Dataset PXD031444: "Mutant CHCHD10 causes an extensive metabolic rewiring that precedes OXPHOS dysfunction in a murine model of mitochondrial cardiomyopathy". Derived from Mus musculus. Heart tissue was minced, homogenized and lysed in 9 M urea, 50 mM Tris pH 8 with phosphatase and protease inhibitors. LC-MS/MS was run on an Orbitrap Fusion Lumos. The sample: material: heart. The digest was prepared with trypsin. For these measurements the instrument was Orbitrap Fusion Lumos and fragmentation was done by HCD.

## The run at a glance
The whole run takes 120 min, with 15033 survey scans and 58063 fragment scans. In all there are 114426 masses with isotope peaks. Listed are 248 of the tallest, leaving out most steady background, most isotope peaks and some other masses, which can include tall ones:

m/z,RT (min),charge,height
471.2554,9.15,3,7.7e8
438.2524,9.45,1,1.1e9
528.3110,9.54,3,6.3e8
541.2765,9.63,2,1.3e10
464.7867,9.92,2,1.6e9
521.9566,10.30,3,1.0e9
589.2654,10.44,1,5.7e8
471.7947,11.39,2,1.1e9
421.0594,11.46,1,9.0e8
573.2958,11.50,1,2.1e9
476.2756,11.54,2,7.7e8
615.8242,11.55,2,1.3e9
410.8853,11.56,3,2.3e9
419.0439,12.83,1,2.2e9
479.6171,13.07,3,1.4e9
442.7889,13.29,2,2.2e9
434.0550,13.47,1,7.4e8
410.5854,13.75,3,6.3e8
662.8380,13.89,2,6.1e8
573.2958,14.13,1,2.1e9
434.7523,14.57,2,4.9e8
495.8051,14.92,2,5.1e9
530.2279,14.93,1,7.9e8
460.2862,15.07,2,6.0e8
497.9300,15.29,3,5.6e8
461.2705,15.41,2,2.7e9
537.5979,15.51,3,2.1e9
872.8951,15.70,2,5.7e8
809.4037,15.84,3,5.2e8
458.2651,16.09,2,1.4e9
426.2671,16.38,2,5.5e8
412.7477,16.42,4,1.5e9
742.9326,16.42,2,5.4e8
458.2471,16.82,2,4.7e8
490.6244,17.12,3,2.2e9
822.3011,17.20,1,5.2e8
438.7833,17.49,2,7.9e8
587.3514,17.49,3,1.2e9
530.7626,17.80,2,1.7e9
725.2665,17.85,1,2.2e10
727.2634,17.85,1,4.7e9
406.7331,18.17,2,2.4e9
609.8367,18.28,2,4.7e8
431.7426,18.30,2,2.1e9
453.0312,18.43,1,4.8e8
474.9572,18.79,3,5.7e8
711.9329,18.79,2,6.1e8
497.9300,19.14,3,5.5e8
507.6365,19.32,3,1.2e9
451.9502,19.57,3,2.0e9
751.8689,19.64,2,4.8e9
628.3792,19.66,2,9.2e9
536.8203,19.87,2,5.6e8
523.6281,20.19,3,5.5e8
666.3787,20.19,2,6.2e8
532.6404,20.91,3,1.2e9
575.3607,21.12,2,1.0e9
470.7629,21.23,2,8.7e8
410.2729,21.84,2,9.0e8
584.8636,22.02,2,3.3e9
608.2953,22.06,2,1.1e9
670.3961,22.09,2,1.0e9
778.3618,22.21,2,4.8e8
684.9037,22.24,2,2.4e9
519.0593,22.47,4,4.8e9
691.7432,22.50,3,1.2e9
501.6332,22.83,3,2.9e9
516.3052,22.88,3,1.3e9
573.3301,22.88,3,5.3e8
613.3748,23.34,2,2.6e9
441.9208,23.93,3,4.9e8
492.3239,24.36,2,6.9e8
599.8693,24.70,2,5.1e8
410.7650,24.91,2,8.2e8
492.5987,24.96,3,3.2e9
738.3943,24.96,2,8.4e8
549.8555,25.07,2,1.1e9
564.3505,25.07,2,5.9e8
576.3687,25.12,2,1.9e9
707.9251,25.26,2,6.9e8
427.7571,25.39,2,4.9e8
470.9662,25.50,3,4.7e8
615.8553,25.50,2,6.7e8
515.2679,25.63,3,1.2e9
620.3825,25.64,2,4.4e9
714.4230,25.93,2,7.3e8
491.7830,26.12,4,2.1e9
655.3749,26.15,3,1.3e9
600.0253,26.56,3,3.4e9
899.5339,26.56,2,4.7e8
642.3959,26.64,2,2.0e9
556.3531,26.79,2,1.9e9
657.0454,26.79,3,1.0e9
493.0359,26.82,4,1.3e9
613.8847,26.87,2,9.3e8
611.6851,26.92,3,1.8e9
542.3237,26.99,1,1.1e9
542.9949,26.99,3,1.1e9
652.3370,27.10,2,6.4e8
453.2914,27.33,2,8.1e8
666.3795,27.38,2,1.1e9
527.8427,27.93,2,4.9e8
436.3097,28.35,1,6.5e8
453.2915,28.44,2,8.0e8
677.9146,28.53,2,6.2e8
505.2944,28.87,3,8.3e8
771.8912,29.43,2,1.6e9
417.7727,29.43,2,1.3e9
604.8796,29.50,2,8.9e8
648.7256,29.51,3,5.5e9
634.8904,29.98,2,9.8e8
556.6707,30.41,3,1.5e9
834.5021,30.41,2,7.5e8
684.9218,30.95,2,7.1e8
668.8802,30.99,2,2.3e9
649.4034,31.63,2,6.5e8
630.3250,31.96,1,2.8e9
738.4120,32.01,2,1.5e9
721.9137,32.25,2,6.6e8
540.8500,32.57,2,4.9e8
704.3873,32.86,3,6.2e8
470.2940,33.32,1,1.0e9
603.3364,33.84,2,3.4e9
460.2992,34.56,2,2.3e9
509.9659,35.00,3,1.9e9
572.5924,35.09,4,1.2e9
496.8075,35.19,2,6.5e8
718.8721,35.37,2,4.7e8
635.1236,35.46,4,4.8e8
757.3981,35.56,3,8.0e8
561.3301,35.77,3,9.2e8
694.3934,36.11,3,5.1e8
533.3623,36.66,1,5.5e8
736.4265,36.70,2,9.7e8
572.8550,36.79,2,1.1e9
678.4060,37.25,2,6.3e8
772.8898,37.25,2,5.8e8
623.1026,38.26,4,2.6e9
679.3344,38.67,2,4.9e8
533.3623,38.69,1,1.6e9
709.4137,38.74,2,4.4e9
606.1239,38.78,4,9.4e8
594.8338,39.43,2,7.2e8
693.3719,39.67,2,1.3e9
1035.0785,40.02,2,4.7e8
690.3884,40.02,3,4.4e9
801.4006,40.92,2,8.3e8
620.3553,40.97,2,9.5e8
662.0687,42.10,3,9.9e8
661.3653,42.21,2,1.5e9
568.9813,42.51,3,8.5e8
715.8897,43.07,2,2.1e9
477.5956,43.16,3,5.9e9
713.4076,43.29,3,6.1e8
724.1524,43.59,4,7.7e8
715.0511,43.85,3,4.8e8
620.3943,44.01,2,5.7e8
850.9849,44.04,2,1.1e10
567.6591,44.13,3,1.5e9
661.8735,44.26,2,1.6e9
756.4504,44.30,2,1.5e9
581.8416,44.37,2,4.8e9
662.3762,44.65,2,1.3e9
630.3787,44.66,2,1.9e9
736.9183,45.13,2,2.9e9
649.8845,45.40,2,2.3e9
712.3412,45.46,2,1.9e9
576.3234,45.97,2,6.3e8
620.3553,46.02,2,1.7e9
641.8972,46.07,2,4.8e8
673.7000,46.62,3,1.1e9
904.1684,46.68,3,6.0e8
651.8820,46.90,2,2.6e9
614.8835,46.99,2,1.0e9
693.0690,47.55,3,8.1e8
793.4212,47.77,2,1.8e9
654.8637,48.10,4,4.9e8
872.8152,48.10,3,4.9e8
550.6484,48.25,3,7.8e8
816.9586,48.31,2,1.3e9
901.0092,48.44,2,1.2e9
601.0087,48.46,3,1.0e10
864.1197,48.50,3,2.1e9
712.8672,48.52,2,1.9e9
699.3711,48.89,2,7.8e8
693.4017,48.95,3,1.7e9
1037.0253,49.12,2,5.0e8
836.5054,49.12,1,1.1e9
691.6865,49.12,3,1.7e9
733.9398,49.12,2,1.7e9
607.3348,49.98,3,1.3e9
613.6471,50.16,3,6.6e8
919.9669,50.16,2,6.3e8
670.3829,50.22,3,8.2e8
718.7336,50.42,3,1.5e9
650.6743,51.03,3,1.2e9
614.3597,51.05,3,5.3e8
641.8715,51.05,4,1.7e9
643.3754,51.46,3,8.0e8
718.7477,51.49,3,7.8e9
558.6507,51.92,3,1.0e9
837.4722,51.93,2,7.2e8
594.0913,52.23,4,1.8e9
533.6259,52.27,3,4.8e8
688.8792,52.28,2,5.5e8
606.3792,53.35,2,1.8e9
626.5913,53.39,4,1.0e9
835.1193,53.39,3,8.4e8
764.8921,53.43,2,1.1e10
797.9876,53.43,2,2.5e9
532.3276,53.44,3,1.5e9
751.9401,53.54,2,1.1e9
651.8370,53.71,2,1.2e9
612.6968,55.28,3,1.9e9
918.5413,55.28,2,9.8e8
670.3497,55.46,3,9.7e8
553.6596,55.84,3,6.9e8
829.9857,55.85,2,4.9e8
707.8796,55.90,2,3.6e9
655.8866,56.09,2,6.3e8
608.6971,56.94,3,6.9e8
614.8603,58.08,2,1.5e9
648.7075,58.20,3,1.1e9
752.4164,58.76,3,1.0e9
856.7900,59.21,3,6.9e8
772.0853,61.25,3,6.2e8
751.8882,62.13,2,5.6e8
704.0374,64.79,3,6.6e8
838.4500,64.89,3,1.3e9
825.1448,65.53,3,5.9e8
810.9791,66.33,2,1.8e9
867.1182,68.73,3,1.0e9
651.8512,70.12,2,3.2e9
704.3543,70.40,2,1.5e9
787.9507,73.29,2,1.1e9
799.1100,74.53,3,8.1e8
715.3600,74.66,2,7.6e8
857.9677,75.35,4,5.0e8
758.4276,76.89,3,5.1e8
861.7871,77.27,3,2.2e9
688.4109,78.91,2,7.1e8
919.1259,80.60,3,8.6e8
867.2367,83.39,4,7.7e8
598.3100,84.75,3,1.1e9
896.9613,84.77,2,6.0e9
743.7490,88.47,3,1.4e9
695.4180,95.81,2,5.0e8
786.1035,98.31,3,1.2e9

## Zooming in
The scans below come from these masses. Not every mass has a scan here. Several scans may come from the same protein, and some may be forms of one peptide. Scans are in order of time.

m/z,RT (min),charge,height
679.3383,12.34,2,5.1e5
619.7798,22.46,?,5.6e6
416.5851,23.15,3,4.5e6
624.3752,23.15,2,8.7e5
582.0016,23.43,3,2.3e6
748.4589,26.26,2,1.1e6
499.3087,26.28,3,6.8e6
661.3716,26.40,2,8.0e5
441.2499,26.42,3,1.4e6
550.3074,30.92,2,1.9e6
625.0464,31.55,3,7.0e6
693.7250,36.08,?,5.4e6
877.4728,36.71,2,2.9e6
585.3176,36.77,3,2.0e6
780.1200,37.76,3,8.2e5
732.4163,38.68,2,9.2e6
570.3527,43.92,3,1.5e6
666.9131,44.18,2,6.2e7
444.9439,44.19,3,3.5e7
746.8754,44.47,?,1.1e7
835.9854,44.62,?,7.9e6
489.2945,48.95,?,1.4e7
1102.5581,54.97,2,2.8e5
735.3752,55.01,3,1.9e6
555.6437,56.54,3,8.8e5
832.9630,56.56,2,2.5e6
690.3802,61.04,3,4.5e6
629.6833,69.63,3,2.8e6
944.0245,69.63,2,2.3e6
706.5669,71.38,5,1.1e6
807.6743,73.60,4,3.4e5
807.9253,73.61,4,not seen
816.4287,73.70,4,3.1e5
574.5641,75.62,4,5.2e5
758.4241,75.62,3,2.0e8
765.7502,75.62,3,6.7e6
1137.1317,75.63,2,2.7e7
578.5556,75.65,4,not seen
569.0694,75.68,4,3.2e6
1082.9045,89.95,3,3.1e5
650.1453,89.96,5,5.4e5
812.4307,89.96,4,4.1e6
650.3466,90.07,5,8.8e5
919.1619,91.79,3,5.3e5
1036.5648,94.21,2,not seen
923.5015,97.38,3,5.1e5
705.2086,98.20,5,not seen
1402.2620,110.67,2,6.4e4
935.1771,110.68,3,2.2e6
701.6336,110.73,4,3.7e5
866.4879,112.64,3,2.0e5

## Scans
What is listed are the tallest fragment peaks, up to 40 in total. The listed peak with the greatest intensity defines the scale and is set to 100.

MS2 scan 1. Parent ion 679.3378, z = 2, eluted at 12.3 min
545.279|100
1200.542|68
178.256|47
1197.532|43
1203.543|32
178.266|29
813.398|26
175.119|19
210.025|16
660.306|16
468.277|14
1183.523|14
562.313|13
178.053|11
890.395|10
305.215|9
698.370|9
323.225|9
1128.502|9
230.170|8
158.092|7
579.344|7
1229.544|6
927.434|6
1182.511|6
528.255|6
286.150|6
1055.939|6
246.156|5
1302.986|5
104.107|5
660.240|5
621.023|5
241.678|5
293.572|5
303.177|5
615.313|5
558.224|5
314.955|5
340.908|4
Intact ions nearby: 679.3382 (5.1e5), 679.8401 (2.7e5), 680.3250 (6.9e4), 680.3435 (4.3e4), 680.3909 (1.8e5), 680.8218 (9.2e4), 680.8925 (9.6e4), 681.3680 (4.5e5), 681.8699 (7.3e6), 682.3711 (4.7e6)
Candidates, best first:
1) [TMTpro]-YTEDGGQQR (secure)
Source protein: Nebulin-related-anchoring protein (Nrap, Q80XB4)
Annotation: y5 545.28 | b4 813.40 | y1 175.12 | y6 660.31 | b1 468.28 | y8 890.40 | whole tag 305.22 | b3 698.37 | y1-NH3 158.09 | b6 927.43 | y5-NH3 528.26 | y2-NH3 286.15 | y2 303.18

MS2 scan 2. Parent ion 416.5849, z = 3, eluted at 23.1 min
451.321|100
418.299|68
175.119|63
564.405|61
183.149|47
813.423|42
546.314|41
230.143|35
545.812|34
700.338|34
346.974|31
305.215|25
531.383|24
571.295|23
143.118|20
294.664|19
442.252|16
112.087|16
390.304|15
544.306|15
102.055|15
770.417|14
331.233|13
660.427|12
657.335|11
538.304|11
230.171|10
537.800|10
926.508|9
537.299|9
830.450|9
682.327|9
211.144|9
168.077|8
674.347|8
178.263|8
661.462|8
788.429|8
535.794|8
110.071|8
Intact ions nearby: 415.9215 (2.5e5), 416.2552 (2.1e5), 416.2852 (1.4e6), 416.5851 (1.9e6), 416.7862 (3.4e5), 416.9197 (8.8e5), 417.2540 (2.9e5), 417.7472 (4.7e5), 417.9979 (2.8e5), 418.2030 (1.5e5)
Candidates, best first:
1) [TMTpro]-LLEEQRR (secure)
Source protein: Cullin-1 (Cul1, Q9WTX6)
Annotation: b1 418.30 | y1 175.12 | y6-NH3 813.42 | y3 2+ 230.14 | y5-NH3 700.34 | whole tag 305.22 | b2 531.38 | y4-NH3 571.30 | y4 2+ 294.66 | y3-NH3 442.25 | imm(R-NH3) 112.09 | a1 390.30 | imm(E) 102.06 | b3 660.43 | y6 830.45

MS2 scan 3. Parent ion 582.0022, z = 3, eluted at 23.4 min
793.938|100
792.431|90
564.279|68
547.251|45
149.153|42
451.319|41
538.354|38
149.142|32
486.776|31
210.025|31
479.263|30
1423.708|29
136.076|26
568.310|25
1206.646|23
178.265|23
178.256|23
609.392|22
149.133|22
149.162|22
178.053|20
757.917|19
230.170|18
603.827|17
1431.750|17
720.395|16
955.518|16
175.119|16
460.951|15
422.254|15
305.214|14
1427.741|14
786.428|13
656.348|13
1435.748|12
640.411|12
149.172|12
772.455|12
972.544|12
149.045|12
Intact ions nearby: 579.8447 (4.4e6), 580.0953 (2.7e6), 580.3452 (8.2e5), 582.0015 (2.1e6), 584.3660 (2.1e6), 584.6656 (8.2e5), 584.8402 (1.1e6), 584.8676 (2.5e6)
Candidates, best first:
1) [TMTpro]-RPVGEEYASK[TMTpro] (secure)
Source protein: Haloacid dehalogenase-like hydrolase domain-containing protein 3 (Hdhd3, Q9CYW4)
Annotation: y1 451.32 | y2 538.35 | b6 2+ 486.78 | imm(Y) 136.08 | b7 2+ 568.31 | b8 1206.65 | y3 609.39 | b8 2+ 603.83 | b6-NH3 955.52 | b5 2+ 422.25 | whole tag 305.21 | b3-NH3 640.41 | y4 772.46 | b6 972.54

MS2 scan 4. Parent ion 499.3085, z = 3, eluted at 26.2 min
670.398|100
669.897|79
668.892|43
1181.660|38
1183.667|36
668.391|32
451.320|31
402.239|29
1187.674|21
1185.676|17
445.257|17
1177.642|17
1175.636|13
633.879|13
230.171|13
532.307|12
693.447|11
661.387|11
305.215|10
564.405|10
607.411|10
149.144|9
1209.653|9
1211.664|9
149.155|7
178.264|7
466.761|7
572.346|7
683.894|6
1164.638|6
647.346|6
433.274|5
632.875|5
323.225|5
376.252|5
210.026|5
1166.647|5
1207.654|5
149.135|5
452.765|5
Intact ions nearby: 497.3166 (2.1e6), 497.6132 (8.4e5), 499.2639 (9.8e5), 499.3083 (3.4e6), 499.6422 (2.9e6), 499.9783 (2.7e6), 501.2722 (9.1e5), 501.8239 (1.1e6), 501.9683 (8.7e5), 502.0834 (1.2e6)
Candidates, best first:
1) [TMTpro]-QRVDELK[TMTpro] (probable)
Source protein: Nebulin-related-anchoring protein (Nrap, Q80XB4)
Annotation: y1 451.32 | b4 2+ 402.24 | y3 693.45 | whole tag 305.22 | y2 564.41 | b5 2+ 466.76 | b2-NH3 572.35 | b1 433.27

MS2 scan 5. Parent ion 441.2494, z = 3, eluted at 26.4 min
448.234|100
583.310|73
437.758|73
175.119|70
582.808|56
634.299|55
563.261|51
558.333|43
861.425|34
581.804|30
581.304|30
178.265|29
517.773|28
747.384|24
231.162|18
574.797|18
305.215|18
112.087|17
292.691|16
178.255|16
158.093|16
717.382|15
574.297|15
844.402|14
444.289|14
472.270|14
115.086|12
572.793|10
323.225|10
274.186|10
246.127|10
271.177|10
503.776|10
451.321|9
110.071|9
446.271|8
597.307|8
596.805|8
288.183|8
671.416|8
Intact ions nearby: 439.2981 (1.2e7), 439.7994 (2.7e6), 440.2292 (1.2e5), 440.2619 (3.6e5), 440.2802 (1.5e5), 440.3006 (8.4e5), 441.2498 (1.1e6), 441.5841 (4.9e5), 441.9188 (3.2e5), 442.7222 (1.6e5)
Candidates, best first:
1) [TMTpro]-RNLADC[Carbamidomethyl]LR (secure)
Source protein: Proteasome subunit beta type-2 (Psmb2, Q9R1P3)
Annotation: y3 448.23 | b5 2+ 437.76 | y1 175.12 | y5 634.30 | y4 563.26 | b2-NH3 558.33 | y7 861.43 | b6 2+ 517.77 | y6 747.38 | b1 2+ 231.16 | whole tag 305.22 | imm(R-NH3) 112.09 | y1-NH3 158.09 | y7-NH3 844.40 | y2-NH3 271.18 | b2 2+ 288.18 | b3-NH3 671.42

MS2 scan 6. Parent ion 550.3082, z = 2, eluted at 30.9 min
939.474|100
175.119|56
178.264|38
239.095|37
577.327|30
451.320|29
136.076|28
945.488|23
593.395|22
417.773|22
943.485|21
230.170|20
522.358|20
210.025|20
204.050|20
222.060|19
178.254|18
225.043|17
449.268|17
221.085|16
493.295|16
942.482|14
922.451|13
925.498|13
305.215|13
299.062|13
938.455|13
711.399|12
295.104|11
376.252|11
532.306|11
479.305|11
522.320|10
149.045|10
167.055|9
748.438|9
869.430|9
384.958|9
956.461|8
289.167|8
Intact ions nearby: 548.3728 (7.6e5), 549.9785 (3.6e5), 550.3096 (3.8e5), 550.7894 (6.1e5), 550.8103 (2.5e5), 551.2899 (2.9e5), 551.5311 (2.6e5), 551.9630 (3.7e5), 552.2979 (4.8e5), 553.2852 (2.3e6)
Candidates, best first:
1) [TMTpro]-ATFSVDR (probable)
Source protein: Immunoglobulin heavy variable V1-11 (Ighv1-11, A0A0A6YWI9)
Annotation: y1 175.12 | b6 925.50 | whole tag 305.22 | b4 711.40 | b1 376.25

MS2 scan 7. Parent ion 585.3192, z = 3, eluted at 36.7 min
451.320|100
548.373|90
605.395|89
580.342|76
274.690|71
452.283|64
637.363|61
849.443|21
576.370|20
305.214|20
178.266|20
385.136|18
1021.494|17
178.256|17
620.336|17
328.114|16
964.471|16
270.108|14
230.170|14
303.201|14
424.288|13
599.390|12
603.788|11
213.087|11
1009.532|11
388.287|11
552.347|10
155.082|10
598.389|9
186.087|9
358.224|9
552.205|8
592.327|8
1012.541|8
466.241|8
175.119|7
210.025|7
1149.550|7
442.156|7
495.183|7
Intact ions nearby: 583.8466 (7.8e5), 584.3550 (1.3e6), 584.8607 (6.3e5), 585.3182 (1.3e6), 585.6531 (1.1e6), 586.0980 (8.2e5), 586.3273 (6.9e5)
Candidates, best first:
1) [TMTpro]-FQGPDN[Deamidated]GQGPK[TMTpro] (secure)
Source protein: Thioredoxin-like protein 1 (Txnl1, Q8CDN6)
Annotation: y1 451.32 | y2 548.37 | y3 605.40 | b2 580.34 | y2 2+ 274.69 | b1 452.28 | b3 637.36 | b5 849.44 | whole tag 305.21 | internal GPDN[Deamidated] 385.14 | b7 1021.49 | b3-NH3 620.34 | internal PDN[Deamidated] 328.11 | b6 964.47 | internal GPD 270.11 | y3 2+ 303.20 | a1 424.29 | internal PD 213.09 | a2 552.35 | internal GP 155.08 | internal QG 186.09 | b8 1149.55

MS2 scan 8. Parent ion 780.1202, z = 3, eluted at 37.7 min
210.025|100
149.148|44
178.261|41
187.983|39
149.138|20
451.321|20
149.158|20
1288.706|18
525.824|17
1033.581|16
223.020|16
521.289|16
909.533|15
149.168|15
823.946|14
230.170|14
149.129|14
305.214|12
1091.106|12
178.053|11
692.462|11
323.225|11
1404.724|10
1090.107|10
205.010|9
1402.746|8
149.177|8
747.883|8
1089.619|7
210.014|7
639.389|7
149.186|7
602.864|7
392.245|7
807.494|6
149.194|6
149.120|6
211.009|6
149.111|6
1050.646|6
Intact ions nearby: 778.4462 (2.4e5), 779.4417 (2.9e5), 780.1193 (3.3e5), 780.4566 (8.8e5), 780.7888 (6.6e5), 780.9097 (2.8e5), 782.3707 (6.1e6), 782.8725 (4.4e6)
Candidates, best first:
1) [TMTpro]-SEPK[TMTpro]PGTPEDLQK[TMTpro] (secure)
Source protein: Protein CMSS1 (Cmss1, Q9CZT6)
Annotation: y1 451.32 | y9 1288.71 | b4 2+ 525.82 | y6 1033.58 | b2 521.29 | y11 2+ 909.53 | b10 2+ 823.95 | whole tag 305.21 | y3 692.46 | b6 2+ 602.86 | b1 392.25 | y4 807.49 | b4 1050.65

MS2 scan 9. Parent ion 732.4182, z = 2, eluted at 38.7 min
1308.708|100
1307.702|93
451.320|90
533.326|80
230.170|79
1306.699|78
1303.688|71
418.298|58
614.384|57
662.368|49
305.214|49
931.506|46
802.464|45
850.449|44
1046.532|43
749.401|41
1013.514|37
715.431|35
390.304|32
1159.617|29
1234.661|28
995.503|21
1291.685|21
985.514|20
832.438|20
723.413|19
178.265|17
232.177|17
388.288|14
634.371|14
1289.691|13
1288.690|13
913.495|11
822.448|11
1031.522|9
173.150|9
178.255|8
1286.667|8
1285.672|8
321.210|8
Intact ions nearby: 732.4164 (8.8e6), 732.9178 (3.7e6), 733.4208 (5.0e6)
Candidates, best first:
1) [TMTpro]-LDESTYK[TMTpro] (secure)
Source protein: FAST kinase domain-containing protein 2, mitochondrial (Fastkd2, Q922E6)
Annotation: y1 451.32 | b2 533.33 | b1 418.30 | y2 614.38 | b3 662.37 | whole tag 305.21 | y5 931.51 | y4 802.46 | b5 850.45 | y6 1046.53 | b4 749.40 | b6 1013.51 | y3 715.43 | a1 390.30 | b6-H2O 995.50 | a6 985.51 | b5-H2O 832.44 | p-H2O 2+ 723.41 | a3 634.37 | y5-H2O 913.50 | a5 822.45

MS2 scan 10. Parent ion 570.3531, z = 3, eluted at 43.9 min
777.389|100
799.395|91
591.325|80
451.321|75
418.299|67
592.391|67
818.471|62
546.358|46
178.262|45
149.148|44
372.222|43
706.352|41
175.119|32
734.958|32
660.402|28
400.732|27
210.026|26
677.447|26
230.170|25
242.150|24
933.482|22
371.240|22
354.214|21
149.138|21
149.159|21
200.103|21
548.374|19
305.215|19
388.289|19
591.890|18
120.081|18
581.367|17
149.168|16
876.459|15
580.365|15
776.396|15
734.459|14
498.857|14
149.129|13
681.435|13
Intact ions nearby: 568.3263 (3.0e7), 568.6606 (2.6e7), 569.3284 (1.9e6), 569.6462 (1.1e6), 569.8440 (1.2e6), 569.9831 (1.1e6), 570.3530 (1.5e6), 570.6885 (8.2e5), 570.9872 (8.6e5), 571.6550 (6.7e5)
Candidates, best first:
1) IQDGLGELK[TMTpro]K[TMTpro] (favoured)
Source protein: Cullin-1 (Cul1, Q9WTX6), if the peptide is right
Annotation: y1 451.32 | b2 242.15 | whole tag 305.22 | y5 2+ 591.89 | y8 2+ 734.46 | y3 2+ 498.86

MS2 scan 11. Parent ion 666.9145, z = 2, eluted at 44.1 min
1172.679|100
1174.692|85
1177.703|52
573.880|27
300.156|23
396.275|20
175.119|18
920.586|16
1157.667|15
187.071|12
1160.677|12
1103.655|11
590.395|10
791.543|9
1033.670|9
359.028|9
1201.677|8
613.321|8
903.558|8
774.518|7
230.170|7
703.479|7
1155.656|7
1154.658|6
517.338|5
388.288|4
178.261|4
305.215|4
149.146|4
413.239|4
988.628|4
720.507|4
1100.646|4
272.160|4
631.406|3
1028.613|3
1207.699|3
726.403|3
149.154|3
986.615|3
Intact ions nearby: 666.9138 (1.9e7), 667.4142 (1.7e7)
Candidates, best first:
1) GELLEAIK[TMTpro]R (secure)
Source protein: Superoxide dismutase [Mn], mitochondrial (Sod2, P09671)
Annotation: y7 2+ 573.88 | b3 300.16 | y4 2+ 396.28 | y1 175.12 | y5 920.59 | b2 187.07 | y2-NH3 590.40 | y4 791.54 | y6 1033.67 | b6 613.32 | y5-NH3 903.56 | y4-NH3 774.52 | y3-NH3 703.48 | y6 2+ 517.34 | whole tag 305.22 | b4 413.24 | y3 720.51 | a3 272.16 | b7 726.40

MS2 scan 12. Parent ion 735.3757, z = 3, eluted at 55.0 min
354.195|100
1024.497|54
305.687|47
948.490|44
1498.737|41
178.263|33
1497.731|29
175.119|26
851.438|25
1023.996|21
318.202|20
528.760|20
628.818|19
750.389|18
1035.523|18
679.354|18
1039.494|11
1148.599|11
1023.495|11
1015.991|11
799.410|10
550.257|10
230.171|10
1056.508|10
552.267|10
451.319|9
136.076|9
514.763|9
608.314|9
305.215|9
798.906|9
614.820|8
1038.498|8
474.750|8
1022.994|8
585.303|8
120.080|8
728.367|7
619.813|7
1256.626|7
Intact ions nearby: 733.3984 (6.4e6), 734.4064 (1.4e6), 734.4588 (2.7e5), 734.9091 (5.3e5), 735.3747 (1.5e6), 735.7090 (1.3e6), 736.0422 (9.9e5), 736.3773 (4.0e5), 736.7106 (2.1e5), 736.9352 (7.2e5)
Candidates, best first:
1) [TMTpro]-MRN[Deamidated]GYELSPTAAANFTR (secure)
Source protein: Proteasome subunit beta type-2 (Psmb2, Q9R1P3)
Annotation: b3 2+ 354.20 | y9 948.49 | y14 M+1 1498.74 | y14 1497.73 | y1 175.12 | y8 851.44 | b6 2+ 528.76 | b8 2+ 628.82 | y7 750.39 | y10 1035.52 | y6 679.35 | b6-NH3 1039.49 | y11 1148.60 | b12 2+ M+1 799.41 | b6 1056.51 | imm(Y) 136.08 | y5 608.31 | whole tag 305.22 | b12 2+ 798.91 | b6-H2O 1038.50 | y9 2+ 474.75 | b7 2+ 585.30 | imm(F) 120.08 | b8-H2O 2+ 619.81 | b8 1256.63

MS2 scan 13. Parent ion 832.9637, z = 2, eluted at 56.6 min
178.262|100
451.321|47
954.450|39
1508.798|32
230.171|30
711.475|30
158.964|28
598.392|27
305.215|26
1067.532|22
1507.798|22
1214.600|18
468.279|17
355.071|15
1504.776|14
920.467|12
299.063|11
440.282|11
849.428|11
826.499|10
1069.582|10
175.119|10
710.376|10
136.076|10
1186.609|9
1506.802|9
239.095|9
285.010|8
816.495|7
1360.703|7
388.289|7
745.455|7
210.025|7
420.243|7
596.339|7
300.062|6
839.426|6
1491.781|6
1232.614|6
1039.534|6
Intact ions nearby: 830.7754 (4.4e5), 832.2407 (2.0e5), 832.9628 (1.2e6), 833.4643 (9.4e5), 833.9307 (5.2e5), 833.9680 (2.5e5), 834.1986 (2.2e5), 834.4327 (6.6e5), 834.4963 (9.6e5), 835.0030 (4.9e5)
Candidates, best first:
1) [TMTpro]-YQNEDLFK[TMTpro] (secure)
Source protein: FAST kinase domain-containing protein 2, mitochondrial (Fastkd2, Q922E6)
Annotation: y1 451.32 | b5 954.45 | y3 711.48 | y2 598.39 | whole tag 305.22 | b6 1067.53 | b7 1214.60 | b1 468.28 | a1 440.28 | y4 826.50 | y6 1069.58 | b3 710.38 | imm(Y) 136.08 | a7 1186.61 | b2 596.34 | b4 839.43 | a6 1039.53

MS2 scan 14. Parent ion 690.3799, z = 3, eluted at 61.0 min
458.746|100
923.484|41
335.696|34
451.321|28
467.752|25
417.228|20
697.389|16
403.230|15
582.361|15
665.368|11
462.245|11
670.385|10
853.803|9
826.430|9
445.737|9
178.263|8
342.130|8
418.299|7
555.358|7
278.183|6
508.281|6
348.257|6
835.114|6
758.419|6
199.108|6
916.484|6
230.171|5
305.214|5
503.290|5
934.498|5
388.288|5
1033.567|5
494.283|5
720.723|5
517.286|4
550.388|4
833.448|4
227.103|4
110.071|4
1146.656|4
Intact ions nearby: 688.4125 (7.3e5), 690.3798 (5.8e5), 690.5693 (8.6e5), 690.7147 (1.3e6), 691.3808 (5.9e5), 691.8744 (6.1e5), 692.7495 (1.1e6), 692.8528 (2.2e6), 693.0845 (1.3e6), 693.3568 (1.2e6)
Candidates, best first:
1) [TMTpro]-LHDYTVLPEDMK[TMTpro] (secure)
Source protein: Nebulin-related-anchoring protein (Nrap, Q80XB4)
Annotation: b5-H2O 2+ 458.75 | y5 923.48 | b3 2+ 335.70 | y1 451.32 | b5 2+ 467.75 | b4 2+ 417.23 | y3 697.39 | y2 582.36 | y5 2+ 462.25 | b3 670.39 | y4 826.43 | internal PED 342.13 | b1 418.30 | b2 555.36 | b2 2+ 278.18 | b6-H2O 2+ 508.28 | internal PE-CO 199.11 | b5-H2O 916.48 | whole tag 305.21 | b5 934.50 | b6 1033.57 | b6 2+ 517.29 | b4 833.45 | internal PE 227.10 | imm(H) 110.07 | b7 1146.66

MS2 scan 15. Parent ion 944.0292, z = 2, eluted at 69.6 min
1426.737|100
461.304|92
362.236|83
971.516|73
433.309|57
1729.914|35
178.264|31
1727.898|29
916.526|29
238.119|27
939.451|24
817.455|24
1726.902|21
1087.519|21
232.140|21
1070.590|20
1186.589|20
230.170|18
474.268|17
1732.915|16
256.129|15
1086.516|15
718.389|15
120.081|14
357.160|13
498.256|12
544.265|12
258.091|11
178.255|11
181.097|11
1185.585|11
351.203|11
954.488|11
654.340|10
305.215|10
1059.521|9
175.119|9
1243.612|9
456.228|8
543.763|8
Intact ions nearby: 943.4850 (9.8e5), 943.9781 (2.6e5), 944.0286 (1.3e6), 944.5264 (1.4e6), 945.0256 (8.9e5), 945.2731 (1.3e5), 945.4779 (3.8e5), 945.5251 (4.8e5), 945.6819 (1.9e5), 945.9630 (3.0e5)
Candidates, best first:
1) [TMTpro]-GVPC[Carbamidomethyl]VVPGTLEIEGR (probable)
Source protein: Nebulin-related-anchoring protein (Nrap, Q80XB4)
Annotation: y13 1426.74 | b2 461.30 | b1 362.24 | y9 971.52 | a2 433.31 | b6 916.53 | internal PGT-H2O 238.12 | b5 817.46 | y2 232.14 | b8 1070.59 | y4 474.27 | internal PGT 256.13 | b4 718.39 | internal VPC[Carbamidomethyl] 357.16 | internal PGTLE 498.26 | internal PC[Carbamidomethyl] 258.09 | y9-NH3 954.49 | whole tag 305.22 | y1 175.12 | internal VPC[Carbamidomethyl]V 456.23

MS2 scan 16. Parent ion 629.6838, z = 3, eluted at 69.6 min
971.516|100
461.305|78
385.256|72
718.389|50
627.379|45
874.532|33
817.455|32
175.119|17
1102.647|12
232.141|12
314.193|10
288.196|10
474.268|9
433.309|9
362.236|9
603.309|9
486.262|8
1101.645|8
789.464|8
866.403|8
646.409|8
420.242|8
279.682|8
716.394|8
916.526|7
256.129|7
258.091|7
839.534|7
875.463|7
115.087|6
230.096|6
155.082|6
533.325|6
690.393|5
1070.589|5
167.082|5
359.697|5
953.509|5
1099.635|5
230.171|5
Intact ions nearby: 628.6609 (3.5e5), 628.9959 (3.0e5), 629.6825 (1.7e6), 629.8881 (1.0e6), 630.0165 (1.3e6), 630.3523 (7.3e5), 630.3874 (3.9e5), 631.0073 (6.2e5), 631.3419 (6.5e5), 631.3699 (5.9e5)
The same neutral mass as scan 15, in a different charge state and at about the same time. Shared peaks include that scan's b2, b4, b5, b6, y1, y2, y4 and y9.
Candidates, best first:
1) [TMTpro]-GVPC[Carbamidomethyl]VVPGTLEIEGR (secure)
Source protein: Nebulin-related-anchoring protein (Nrap, Q80XB4)
Annotation: y9 971.52 | b2 461.31 | b4 718.39 | b5 817.46 | y1 175.12 | y2 232.14 | y4 474.27 | a2 433.31 | b1 362.24 | y5 603.31 | y9 2+ 486.26 | a5 789.46 | y6 716.39 | b6 916.53 | internal PGT 256.13 | internal PC[Carbamidomethyl] 258.09 | internal PC[Carbamidomethyl]-CO 230.10 | internal PG 155.08 | a4 690.39 | y9-H2O 953.51

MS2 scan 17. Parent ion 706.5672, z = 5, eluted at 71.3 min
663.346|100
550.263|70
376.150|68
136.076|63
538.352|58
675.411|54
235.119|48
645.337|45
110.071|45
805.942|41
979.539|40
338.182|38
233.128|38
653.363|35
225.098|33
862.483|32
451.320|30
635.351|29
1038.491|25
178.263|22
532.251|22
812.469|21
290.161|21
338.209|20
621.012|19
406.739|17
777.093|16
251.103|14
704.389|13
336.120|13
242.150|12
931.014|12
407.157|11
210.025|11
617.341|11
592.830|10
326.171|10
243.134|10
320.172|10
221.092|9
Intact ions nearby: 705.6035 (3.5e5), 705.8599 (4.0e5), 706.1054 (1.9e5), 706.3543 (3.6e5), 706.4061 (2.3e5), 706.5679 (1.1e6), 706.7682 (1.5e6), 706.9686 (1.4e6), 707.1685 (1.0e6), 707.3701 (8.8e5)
Candidates, best first:
1) HSLPDLPYDYGALEPHINAQIMQLHHSK[TMTpro] (secure)
Source protein: Superoxide dismutase [Mn], mitochondrial (Sod2, P09671)
Annotation: b6 663.35 | b5 550.26 | internal PYD 376.15 | imm(Y) 136.08 | y2 538.35 | y3 675.41 | internal PH 235.12 | b6-H2O 645.34 | imm(H) 110.07 | y11 2+ 805.94 | y14 2+ 979.54 | b3 338.18 | y14 3+ 653.36 | b2 225.10 | y12 2+ 862.48 | y1 451.32 | a6 635.35 | b9 1038.49 | b5-H2O 532.25 | y4 812.47 | y3 2+ 338.21 | y13 3+ 621.01 | y4 2+ 406.74 | internal DYG 336.12 | internal QI 242.15 | y13 2+ 931.01 | internal DYGA 407.16 | y7 2+ 592.83 | internal LPD 326.17 | internal LE 243.13 | b3-H2O 320.17 | internal YG 221.09

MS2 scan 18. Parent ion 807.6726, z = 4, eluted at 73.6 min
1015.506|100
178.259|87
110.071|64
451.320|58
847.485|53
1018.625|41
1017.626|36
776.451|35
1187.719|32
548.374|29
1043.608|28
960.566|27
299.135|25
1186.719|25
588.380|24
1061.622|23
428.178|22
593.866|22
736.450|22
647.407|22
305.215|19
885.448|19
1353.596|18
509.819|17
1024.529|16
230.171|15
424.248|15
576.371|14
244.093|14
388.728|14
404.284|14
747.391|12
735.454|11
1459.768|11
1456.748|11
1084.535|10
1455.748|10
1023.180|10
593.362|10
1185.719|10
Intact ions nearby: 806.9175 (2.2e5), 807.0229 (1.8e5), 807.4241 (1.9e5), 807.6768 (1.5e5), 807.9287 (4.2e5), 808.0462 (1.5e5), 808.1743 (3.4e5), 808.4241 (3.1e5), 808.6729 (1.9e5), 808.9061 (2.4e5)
Candidates, best first:
1) [TMTpro]-VTAAEALTHPYFESLRDTEDEPK[TMTpro] (secure)
Source protein: Mitogen-activated protein kinase 12 (Mapk12, O08911)
Annotation: y14 2+ 1015.51 | imm(H) 110.07 | y1 451.32 | b6 847.49 | b5 776.45 | y2 548.37 | b8-H2O 1043.61 | b7 960.57 | b8 1061.62 | b4 647.41 | whole tag 305.22 | y12 2+ 885.45 | b3 576.37 | b1 404.28 | y10 2+ 747.39

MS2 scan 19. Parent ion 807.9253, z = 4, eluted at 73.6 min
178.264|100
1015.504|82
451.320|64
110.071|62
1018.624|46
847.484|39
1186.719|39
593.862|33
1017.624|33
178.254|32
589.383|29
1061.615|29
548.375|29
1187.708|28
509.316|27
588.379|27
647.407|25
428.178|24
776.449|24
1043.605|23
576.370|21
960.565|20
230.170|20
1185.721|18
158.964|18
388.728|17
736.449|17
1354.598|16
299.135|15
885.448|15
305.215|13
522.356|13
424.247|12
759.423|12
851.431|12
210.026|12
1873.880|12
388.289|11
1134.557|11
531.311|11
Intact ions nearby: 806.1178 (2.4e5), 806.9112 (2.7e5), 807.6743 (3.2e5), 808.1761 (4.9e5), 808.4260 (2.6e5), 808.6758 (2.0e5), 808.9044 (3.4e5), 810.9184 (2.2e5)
Candidates, best first:
1) [TMTpro]-VTAAEALTHPYFESLRDTEDEPK[TMTpro] isolated at M+1 (probable)
Source protein: Mitogen-activated protein kinase 12 (Mapk12, O08911)
Annotation: y14 2+ 1015.50 | y1 451.32 | imm(H) 110.07 | b6 847.48 | b8 1061.62 | y2 548.38 | b4 647.41 | b5 776.45 | b8-H2O 1043.61 | b3 576.37 | b7 960.57 | y12 2+ 885.45 | whole tag 305.22 | y16 2+ 1134.56

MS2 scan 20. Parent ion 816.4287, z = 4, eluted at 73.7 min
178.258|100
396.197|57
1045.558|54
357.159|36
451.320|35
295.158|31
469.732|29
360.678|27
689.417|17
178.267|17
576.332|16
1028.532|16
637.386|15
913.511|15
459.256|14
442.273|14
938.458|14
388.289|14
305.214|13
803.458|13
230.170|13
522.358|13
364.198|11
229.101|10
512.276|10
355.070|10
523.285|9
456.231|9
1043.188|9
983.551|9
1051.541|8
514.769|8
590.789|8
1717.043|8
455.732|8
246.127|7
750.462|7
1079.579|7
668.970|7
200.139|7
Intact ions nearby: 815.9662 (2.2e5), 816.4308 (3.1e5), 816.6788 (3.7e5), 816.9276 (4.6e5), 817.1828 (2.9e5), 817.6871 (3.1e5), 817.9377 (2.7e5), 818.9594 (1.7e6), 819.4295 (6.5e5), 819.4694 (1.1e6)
Candidates, best first:
1) [TMTpro]-HM[Oxidation]MAFIEQEANEK[TMTpro]AEEIDAK[TMTpro] (probable)
2) [TMTpro]-HMM[Oxidation]AFIEQEANEK[TMTpro]AEEIDAK[TMTpro] (outside chance)
The site of the modification is ambiguous.
Source protein: V-type proton ATPase subunit E 1 (Atp6v1e1, P50518) (or a close relative)
Annotation (first sequence): b4 2+ 396.20 | y1 451.32 | b2 2+ 295.16 | b5 2+ 469.73 | b3 2+ 360.68 | y3 637.39 | y11 2+ 913.51 | b1 442.27 | b5 938.46 | whole tag 305.21 | y2 522.36 | b6 1051.54 | b7 2+ 590.79 | y4 750.46 | y7 1079.58

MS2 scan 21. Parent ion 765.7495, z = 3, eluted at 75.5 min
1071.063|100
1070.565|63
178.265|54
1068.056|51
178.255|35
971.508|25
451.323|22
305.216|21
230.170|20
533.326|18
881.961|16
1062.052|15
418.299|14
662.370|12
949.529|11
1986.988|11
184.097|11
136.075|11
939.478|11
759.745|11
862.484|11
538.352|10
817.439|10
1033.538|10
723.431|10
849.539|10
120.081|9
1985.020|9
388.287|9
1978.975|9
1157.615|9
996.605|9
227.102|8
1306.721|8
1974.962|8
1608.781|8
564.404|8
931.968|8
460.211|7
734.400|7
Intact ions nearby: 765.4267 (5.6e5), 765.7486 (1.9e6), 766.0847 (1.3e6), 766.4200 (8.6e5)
Candidates, best first:
1) [TMTpro]-IDELSLYSVPEGQSK[TMTpro] with a sodium ion in place of a proton (+21.982 Da) (unlocalised) (probable)
Source protein: MICOS complex subunit Mic26 (Apoo, Q9DCZ4)
Annotation: y6 971.51 | y1 451.32 | whole tag 305.22 | b2 533.33 | y13 2+ 881.96 | b1 418.30 | b3 662.37 | imm(Y) 136.08 | y14 2+ 939.48 | p-H2O 3+ 759.75 | b5 862.48 | y2 538.35 | y12 2+ 817.44 | y4 723.43 | y8 1157.62 | b9-H2O 1306.72

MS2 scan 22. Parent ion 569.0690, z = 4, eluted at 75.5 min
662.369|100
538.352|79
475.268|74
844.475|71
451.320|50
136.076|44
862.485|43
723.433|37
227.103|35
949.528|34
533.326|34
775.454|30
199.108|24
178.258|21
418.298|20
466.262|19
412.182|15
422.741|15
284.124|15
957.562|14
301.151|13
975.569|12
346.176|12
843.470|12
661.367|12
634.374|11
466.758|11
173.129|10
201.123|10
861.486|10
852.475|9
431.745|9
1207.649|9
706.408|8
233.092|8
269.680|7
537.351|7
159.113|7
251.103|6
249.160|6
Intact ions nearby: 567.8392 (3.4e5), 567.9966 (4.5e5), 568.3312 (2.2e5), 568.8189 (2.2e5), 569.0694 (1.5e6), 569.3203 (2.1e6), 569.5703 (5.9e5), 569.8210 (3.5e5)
Compared with scan 21, the neutral mass is about 21.98 Da lighter. Recurring here: that scan's b1, b2, b3, b5, y1, y2 and y4. Shifted by that mass: scan 21's y6 to 949.53.
Candidates, best first:
1) [TMTpro]-IDELSLYSVPEGQSK[TMTpro] (secure)
Source protein: MICOS complex subunit Mic26 (Apoo, Q9DCZ4)
Annotation: b3 662.37 | y2 538.35 | y6 2+ 475.27 | b5-H2O 844.48 | y1 451.32 | imm(Y) 136.08 | b5 862.49 | y4 723.43 | internal PE 227.10 | y6 949.53 | b2 533.33 | b4 775.45 | internal PE-CO 199.11 | b1 418.30 | y6-H2O 2+ 466.26 | internal PEGQ 412.18 | internal PEG 284.12 | b6-H2O 957.56 | b6 975.57 | a3 634.37 | y6-NH3 2+ 466.76 | internal LS-CO 173.13 | internal LS 201.12 | y5 852.48 | b8-H2O 1207.65 | y4-NH3 706.41 | internal YS-H2O 233.09 | y2 2+ 269.68 | internal YS 251.10

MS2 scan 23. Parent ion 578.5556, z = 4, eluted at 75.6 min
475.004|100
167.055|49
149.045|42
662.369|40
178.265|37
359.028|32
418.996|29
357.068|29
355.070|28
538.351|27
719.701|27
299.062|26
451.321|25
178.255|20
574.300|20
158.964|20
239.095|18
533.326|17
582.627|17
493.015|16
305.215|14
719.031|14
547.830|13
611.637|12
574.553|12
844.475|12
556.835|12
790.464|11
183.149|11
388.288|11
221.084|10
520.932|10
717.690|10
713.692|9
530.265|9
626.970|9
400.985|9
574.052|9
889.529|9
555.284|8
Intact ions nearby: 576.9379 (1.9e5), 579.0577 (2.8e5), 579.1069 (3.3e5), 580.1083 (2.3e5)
Candidates, best first:
1) [TMTpro]-IDELSLYSVPEGQSK[TMTpro] and a calcium ion in place of two protons (+37.947 Da), position not fixed by the fragments (uncertain)
Source protein: MICOS complex subunit Mic26 (Apoo, Q9DCZ4), if the peptide is right
Annotation: b3 662.37 | y2 538.35 | y1 451.32 | p-NH3 4+ 574.30 | b2 533.33 | whole tag 305.22 | p-NH3 4+ M+1 574.55 | b5-H2O 844.48 | p-H2O 4+ 574.05

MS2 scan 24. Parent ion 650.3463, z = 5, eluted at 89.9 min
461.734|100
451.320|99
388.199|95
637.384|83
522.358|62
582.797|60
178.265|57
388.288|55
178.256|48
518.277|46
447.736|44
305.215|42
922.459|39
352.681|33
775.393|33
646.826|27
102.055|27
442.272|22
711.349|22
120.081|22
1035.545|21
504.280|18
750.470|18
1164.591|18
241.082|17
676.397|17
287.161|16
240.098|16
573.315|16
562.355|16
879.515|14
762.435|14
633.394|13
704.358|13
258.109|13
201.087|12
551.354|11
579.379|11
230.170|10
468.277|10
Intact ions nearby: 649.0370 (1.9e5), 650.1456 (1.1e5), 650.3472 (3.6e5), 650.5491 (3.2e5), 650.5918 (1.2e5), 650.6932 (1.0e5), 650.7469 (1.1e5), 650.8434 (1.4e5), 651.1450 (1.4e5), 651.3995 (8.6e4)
Candidates, best first:
1) [TMTpro]-HMMAFIEQEANEK[TMTpro]AEEIDAK[TMTpro] isolated at M+1 (probable)
Source protein: V-type proton ATPase subunit E 1 (Atp6v1e1, P50518) (or a close relative)
Annotation: b5 2+ 461.73 | y1 451.32 | b4 2+ 388.20 | y3 637.38 | y2 522.36 | b7 2+ 582.80 | b6 2+ 518.28 | whole tag 305.22 | b5 922.46 | b3 2+ 352.68 | b4 775.39 | b8 2+ 646.83 | imm(E) 102.06 | b1 442.27 | b9 2+ 711.35 | imm(F) 120.08 | b6 1035.55 | y4 750.47 | b7 1164.59 | internal NEK[TMTpro] 676.40 | b2 2+ 287.16 | internal EQ-H2O 240.10 | b2 573.32 | internal EK[TMTpro] 562.36 | y5 879.52 | internal EK[TMTpro]AE 762.44 | internal EK[TMTpro]A 633.39 | b3 704.36 | internal EQ 258.11 | internal EA 201.09

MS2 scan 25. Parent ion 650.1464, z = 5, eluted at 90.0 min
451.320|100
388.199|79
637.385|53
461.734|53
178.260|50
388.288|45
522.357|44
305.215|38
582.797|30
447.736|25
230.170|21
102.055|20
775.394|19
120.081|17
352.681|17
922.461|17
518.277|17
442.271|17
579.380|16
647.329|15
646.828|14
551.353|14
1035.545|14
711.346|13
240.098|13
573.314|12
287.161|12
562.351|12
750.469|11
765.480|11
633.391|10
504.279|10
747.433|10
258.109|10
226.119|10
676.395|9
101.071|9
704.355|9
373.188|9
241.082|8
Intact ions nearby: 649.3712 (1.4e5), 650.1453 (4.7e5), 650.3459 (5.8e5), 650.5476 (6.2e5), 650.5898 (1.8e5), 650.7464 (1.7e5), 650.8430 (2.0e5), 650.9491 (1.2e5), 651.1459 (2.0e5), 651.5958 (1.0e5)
Against scan 20, this peptide measures about 15.99 Da lighter. Recurring here: that scan's b1, y1, y2, y3 and y4. Shifted by that mass, divided by the ion's charge: that scan's b2 2+ to 287.16, b3 2+ to 352.68, b4 2+ to 388.20, b5 to 922.46, b5 2+ to 461.73.
Candidates, best first:
1) [TMTpro]-HMMAFIEQEANEK[TMTpro]AEEIDAK[TMTpro] (secure)
Source protein: V-type proton ATPase subunit E 1 (Atp6v1e1, P50518) (or a close relative)
Annotation: y1 451.32 | b4 2+ 388.20 | y3 637.39 | b5 2+ 461.73 | y2 522.36 | whole tag 305.22 | b7 2+ 582.80 | imm(E) 102.06 | b4 775.39 | imm(F) 120.08 | b3 2+ 352.68 | b5 922.46 | b6 2+ 518.28 | b1 442.27 | b8 2+ M+1 647.33 | b8 2+ 646.83 | b6 1035.55 | b9 2+ 711.35 | internal EQ-H2O 240.10 | b2 573.31 | b2 2+ 287.16 | internal EK[TMTpro] 562.35 | y4 750.47 | internal EK[TMTpro]A 633.39 | internal ANEK[TMTpro] 747.43 | internal EQ 258.11 | internal NEK[TMTpro] 676.40 | imm(Q) 101.07 | b3 704.36

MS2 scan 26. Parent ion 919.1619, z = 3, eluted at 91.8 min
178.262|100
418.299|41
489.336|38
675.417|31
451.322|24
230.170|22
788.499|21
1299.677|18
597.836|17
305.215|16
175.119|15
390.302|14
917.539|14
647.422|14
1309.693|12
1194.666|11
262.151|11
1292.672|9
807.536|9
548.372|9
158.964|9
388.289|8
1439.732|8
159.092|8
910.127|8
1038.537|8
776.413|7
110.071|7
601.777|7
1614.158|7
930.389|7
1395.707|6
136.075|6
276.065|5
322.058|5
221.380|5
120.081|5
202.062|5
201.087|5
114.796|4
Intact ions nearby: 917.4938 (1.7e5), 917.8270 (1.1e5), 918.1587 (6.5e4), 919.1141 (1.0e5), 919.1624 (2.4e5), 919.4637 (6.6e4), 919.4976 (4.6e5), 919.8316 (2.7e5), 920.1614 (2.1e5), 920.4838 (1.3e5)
Candidates, best first:
1) [TMTpro]-LAWLEASEIEDEEEK[TMTpro]ISR (secure)
Source protein: Arf-GAP with Rho-GAP domain, ANK repeat and PH domain-containing protein 1 (Arap1, Q4LDD4)
Annotation: b1 418.30 | b2 489.34 | b3 675.42 | b4 788.50 | y7 2+ 597.84 | whole tag 305.22 | y1 175.12 | a1 390.30 | b5 917.54 | a3 647.42 | y8 1309.69 | y7 1194.67 | y2 262.15 | y8-NH3 1292.67 | y4 807.54 | imm(W) 159.09 | y10 2+ 776.41 | internal EA 201.09

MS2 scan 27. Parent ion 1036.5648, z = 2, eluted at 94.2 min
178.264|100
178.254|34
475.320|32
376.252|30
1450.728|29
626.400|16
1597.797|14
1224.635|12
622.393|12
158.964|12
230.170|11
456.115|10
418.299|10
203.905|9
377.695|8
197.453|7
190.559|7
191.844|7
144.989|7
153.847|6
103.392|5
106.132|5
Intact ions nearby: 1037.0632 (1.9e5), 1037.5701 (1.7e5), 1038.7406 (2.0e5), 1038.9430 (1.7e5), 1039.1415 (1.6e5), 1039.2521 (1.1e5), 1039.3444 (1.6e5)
Candidates, best first:
1) [TMTpro]-AVFPEGPWEEPLQLR (probable)
Source protein: Arf-GAP with Rho-GAP domain, ANK repeat and PH domain-containing protein 1 (Arap1, Q4LDD4)
Annotation: b2 475.32 | b1 376.25 | y12 1450.73 | y5 626.40 | y13 1597.80 | y10 1224.64 | b3 622.39

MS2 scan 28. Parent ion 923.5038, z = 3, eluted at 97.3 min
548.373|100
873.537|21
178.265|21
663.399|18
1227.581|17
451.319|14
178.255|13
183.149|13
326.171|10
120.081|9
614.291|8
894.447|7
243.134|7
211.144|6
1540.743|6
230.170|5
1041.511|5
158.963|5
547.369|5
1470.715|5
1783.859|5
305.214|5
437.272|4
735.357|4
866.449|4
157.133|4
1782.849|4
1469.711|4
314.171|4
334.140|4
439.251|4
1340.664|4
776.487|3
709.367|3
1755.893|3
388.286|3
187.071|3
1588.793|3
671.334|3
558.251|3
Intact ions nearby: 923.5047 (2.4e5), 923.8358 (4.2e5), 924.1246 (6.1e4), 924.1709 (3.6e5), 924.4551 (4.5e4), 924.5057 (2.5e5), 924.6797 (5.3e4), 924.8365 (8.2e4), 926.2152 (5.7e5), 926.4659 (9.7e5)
Candidates, best first:
1) IREYFGQFGEIEAIELPIDPK[TMTpro] (secure)
Source protein: Heterogeneous nuclear ribonucleoprotein A/B (Hnrnpab, Q99020)
Annotation: y2 548.37 | y5 873.54 | y3 663.40 | b10 1227.58 | y1 451.32 | internal LP-CO 183.15 | internal PID 326.17 | imm(F) 120.08 | b10 2+ 614.29 | b7 894.45 | internal EI 243.13 | internal LP 211.14 | b13 1540.74 | b8 1041.51 | b12 M+1 1470.72 | whole tag 305.21 | y5 2+ 437.27 | b12 2+ 735.36 | a7 866.45 | b12 1469.71 | internal IEA 314.17 | internal FGE 334.14 | b11 1340.66 | y4 776.49 | b5 709.37 | internal GE 187.07

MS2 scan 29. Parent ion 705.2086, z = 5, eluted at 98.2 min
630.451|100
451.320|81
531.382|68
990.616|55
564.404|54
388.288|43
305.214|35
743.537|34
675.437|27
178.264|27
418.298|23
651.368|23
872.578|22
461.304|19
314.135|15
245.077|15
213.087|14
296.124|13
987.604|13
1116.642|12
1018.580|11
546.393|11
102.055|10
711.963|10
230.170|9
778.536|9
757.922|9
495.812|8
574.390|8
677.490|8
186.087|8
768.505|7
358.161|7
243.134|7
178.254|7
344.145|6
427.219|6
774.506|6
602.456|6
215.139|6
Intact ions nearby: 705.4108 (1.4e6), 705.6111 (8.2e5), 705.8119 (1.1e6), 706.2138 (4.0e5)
Candidates, best first:
1) [TMTpro]-LLVLEDENANVDEVELK[TMTpro]PDTLIK[TMTpro] (secure)
Source protein: Cullin-1 (Cul1, Q9WTX6)
Annotation: b3 630.45 | y1 451.32 | b2 531.38 | y6 990.62 | y2 564.40 | whole tag 305.21 | b4 743.54 | internal ELK[TMTpro] 675.44 | b1 418.30 | b5 872.58 | internal PDT 314.14 | internal ED 245.08 | internal PD 213.09 | internal PDT-H2O 296.12 | b6 987.60 | b7 1116.64 | y2-H2O 546.39 | imm(E) 102.06 | y7 2+ 711.96 | y4 778.54 | y6 2+ 495.81 | y3 677.49 | internal NA 186.09 | y8 2+ 768.51 | internal LED 358.16 | internal LE 243.13 | internal VDE 344.15 | internal PDTL 427.22 | internal VELK[TMTpro] 774.51 | a3 602.46 | internal TL 215.14

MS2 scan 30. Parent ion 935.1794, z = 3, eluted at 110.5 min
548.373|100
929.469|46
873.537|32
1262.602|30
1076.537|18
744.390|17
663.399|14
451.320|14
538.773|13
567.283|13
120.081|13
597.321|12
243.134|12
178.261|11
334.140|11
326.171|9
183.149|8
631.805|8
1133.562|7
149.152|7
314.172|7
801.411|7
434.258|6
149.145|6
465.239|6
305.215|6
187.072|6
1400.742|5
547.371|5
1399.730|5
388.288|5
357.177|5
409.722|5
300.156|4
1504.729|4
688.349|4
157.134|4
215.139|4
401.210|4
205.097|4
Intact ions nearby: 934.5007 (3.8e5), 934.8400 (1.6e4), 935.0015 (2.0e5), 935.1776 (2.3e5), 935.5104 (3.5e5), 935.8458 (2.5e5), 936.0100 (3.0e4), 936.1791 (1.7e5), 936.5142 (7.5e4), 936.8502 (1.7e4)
Relative to scan 28, this peptide measures about 35.03 Da heavier. The peaks in common include scan 28's y1, y2, y3 and y5. Shifted by that mass: scan 28's b5 to 744.39 (b3 here), b7 to 929.47 (b5 here), b8 to 1076.54 (b6 here), b10 to 1262.60 (b8 here), b12 to 1504.73 (b10 here).
Candidates, best first:
1) [TMTpro]-EYFGQFGEIEAIELPIDPK[TMTpro] (secure)
Source protein: Heterogeneous nuclear ribonucleoprotein A/B (Hnrnpab, Q99020)
Annotation: y2 548.37 | b5 929.47 | y5 873.54 | b8 1262.60 | b6 1076.54 | b3 744.39 | y3 663.40 | y1 451.32 | imm(F) 120.08 | b2 597.32 | internal EI 243.13 | internal FGE 334.14 | internal PID 326.17 | b7 1133.56 | internal IEA 314.17 | b4 801.41 | b1 434.26 | whole tag 305.22 | internal GE 187.07 | internal GEI 300.16 | b10 1504.73 | internal EI-CO 215.14 | internal FG 205.10

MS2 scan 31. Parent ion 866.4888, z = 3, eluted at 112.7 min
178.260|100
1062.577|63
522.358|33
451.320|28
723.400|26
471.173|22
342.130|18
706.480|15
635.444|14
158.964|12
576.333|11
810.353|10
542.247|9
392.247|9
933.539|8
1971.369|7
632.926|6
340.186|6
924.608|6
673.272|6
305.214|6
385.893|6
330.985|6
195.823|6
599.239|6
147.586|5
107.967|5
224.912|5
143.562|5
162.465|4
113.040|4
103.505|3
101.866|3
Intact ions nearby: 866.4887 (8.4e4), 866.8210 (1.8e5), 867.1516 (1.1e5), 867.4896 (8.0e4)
Candidates, best first:
1) [TMTpro]-SPSFPLEPEDEVFLAIAK[TMTpro] (secure)
Source protein: TBC1 domain family member 7 (Tbc1d7, Q9D0K0)
Annotation: b7 1062.58 | y2 522.36 | y1 451.32 | b4 723.40 | internal EPED 471.17 | internal PED 342.13 | y4 706.48 | y3 635.44 | b3 576.33 | b1 392.25 | b6 933.54 | internal PLE 340.19 | whole tag 305.21

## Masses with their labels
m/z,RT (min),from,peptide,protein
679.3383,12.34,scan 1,[TMTpro]-YTEDGGQQR,Nrap
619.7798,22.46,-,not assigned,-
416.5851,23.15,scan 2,[TMTpro]-LLEEQRR,Cul1
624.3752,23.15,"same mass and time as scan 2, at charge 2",[TMTpro]-LLEEQRR,Cul1
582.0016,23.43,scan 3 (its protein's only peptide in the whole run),[TMTpro]-RPVGEEYASK[TMTpro],Hdhd3 (rests on one peptide)
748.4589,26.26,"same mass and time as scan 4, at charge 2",[TMTpro]-QRVDELK[TMTpro],Nrap
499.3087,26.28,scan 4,[TMTpro]-QRVDELK[TMTpro],Nrap
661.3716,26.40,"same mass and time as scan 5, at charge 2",[TMTpro]-RNLADC[Carbamidomethyl]LR,Psmb2
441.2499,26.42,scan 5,[TMTpro]-RNLADC[Carbamidomethyl]LR,Psmb2
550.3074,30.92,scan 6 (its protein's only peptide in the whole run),[TMTpro]-ATFSVDR,Ighv1-11 (rests on one peptide)
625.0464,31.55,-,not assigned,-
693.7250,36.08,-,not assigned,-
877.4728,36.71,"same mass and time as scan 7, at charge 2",[TMTpro]-FQGPDN[Deamidated]GQGPK[TMTpro],Txnl1
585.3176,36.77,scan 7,[TMTpro]-FQGPDN[Deamidated]GQGPK[TMTpro],Txnl1
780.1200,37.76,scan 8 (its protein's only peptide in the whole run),[TMTpro]-SEPK[TMTpro]PGTPEDLQK[TMTpro],Cmss1 (rests on one peptide)
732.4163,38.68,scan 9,[TMTpro]-LDESTYK[TMTpro],Fastkd2
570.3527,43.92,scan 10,IQDGLGELK[TMTpro]K[TMTpro] (uncertain),"Cul1, if the peptide is right"
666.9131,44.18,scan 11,GELLEAIK[TMTpro]R,Sod2
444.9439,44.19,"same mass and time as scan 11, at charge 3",GELLEAIK[TMTpro]R,Sod2
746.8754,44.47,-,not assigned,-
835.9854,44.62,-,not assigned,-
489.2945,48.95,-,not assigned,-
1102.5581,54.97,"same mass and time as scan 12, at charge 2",[TMTpro]-MRN[Deamidated]GYELSPTAAANFTR,Psmb2
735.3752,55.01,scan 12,[TMTpro]-MRN[Deamidated]GYELSPTAAANFTR,Psmb2
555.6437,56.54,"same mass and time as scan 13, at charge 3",[TMTpro]-YQNEDLFK[TMTpro],Fastkd2
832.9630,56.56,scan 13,[TMTpro]-YQNEDLFK[TMTpro],Fastkd2
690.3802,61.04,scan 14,[TMTpro]-LHDYTVLPEDMK[TMTpro],Nrap
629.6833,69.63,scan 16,[TMTpro]-GVPC[Carbamidomethyl]VVPGTLEIEGR,Nrap
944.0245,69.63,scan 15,[TMTpro]-GVPC[Carbamidomethyl]VVPGTLEIEGR,Nrap
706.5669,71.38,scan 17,HSLPDLPYDYGALEPHINAQIMQLHHSK[TMTpro],Sod2
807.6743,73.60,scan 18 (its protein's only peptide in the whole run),[TMTpro]-VTAAEALTHPYFESLRDTEDEPK[TMTpro],Mapk12 (rests on one peptide)
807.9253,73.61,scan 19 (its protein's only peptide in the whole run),[TMTpro]-VTAAEALTHPYFESLRDTEDEPK[TMTpro] isolated at M+1,Mapk12 (rests on one peptide)
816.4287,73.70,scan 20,[TMTpro]-HM[Oxidation]MAFIEQEANEK[TMTpro]AEEIDAK[TMTpro] (site uncertain),Atp6v1e1 (or a close relative)
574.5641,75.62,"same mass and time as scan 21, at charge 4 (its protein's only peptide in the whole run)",[TMTpro]-IDELSLYSVPEGQSK[TMTpro] with a sodium ion in place of a proton (+21.982 Da) (unlocalised),Apoo (rests on one peptide)
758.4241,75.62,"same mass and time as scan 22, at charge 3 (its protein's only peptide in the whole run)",[TMTpro]-IDELSLYSVPEGQSK[TMTpro],Apoo (rests on one peptide)
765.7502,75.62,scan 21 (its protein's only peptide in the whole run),[TMTpro]-IDELSLYSVPEGQSK[TMTpro] + a sodium ion in place of a proton (+21.982 Da) (site open),Apoo (rests on one peptide)
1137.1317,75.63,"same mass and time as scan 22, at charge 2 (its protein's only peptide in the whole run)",[TMTpro]-IDELSLYSVPEGQSK[TMTpro],Apoo (rests on one peptide)
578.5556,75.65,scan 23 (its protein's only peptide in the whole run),[TMTpro]-IDELSLYSVPEGQSK[TMTpro] with a calcium ion in place of two protons (+37.947 Da); the site is not settled (only a guess),"Apoo, if the peptide is right (rests on one peptide)"
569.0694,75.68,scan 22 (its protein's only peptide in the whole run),[TMTpro]-IDELSLYSVPEGQSK[TMTpro],Apoo (rests on one peptide)
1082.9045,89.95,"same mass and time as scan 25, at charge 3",[TMTpro]-HMMAFIEQEANEK[TMTpro]AEEIDAK[TMTpro],Atp6v1e1 (or a close relative)
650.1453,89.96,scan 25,[TMTpro]-HMMAFIEQEANEK[TMTpro]AEEIDAK[TMTpro],Atp6v1e1 (or a close relative)
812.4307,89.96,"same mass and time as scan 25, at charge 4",[TMTpro]-HMMAFIEQEANEK[TMTpro]AEEIDAK[TMTpro],Atp6v1e1 (or a close relative)
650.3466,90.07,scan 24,[TMTpro]-HMMAFIEQEANEK[TMTpro]AEEIDAK[TMTpro] isolated at M+1,Atp6v1e1 (or a close relative)
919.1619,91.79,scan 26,[TMTpro]-LAWLEASEIEDEEEK[TMTpro]ISR,Arap1
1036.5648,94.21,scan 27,[TMTpro]-AVFPEGPWEEPLQLR,Arap1
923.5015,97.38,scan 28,IREYFGQFGEIEAIELPIDPK[TMTpro],Hnrnpab
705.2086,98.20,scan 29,[TMTpro]-LLVLEDENANVDEVELK[TMTpro]PDTLIK[TMTpro],Cul1
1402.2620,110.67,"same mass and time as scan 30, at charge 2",[TMTpro]-EYFGQFGEIEAIELPIDPK[TMTpro],Hnrnpab
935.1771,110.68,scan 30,[TMTpro]-EYFGQFGEIEAIELPIDPK[TMTpro],Hnrnpab
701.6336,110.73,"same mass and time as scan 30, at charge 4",[TMTpro]-EYFGQFGEIEAIELPIDPK[TMTpro],Hnrnpab
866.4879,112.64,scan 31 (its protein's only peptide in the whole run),[TMTpro]-SPSFPLEPEDEVFLAIAK[TMTpro],Tbc1d7 (rests on one peptide)

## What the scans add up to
- Scans 1, 4, 14, 15 and 16: 4 peptides of Nebulin-related-anchoring protein (Nrap, Q80XB4). These scans cover residues 226-234, 653-664, 717-723 and 1175-1189 of its 1728 residues.
- Scans 2 and 29: 2 peptides of Cullin-1 (Cul1, Q9WTX6). These scans cover residues 268-274 and 648-670 of its 776 residues. Scan 10 may belong here too.
- Scans 5 and 12: 2 peptides of Proteasome subunit beta type-2 (Psmb2, Q9R1P3). These scans cover residues 69-93 of its 201 residues.
- Scans 9 and 13: 2 peptides of FAST kinase domain-containing protein 2, mitochondrial (Fastkd2, Q922E6). These scans cover residues 380-387 and 535-541 of its 689 residues.
- Scans 11 and 17: 2 peptides of Superoxide dismutase [Mn], mitochondrial (Sod2, P09671). These scans cover residues 26-53 and 115-123 of its 222 residues.
- Scans 26 and 27: 2 peptides of Arf-GAP with Rho-GAP domain, ANK repeat and PH domain-containing protein 1 (Arap1, Q4LDD4). These scans cover residues 895-909 and 1051-1068 of its 1452 residues.
- Scans 28 and 30: 2 peptides of Heterogeneous nuclear ribonucleoprotein A/B (Hnrnpab, Q99020). These scans cover residues 175-195 of its 285 residues.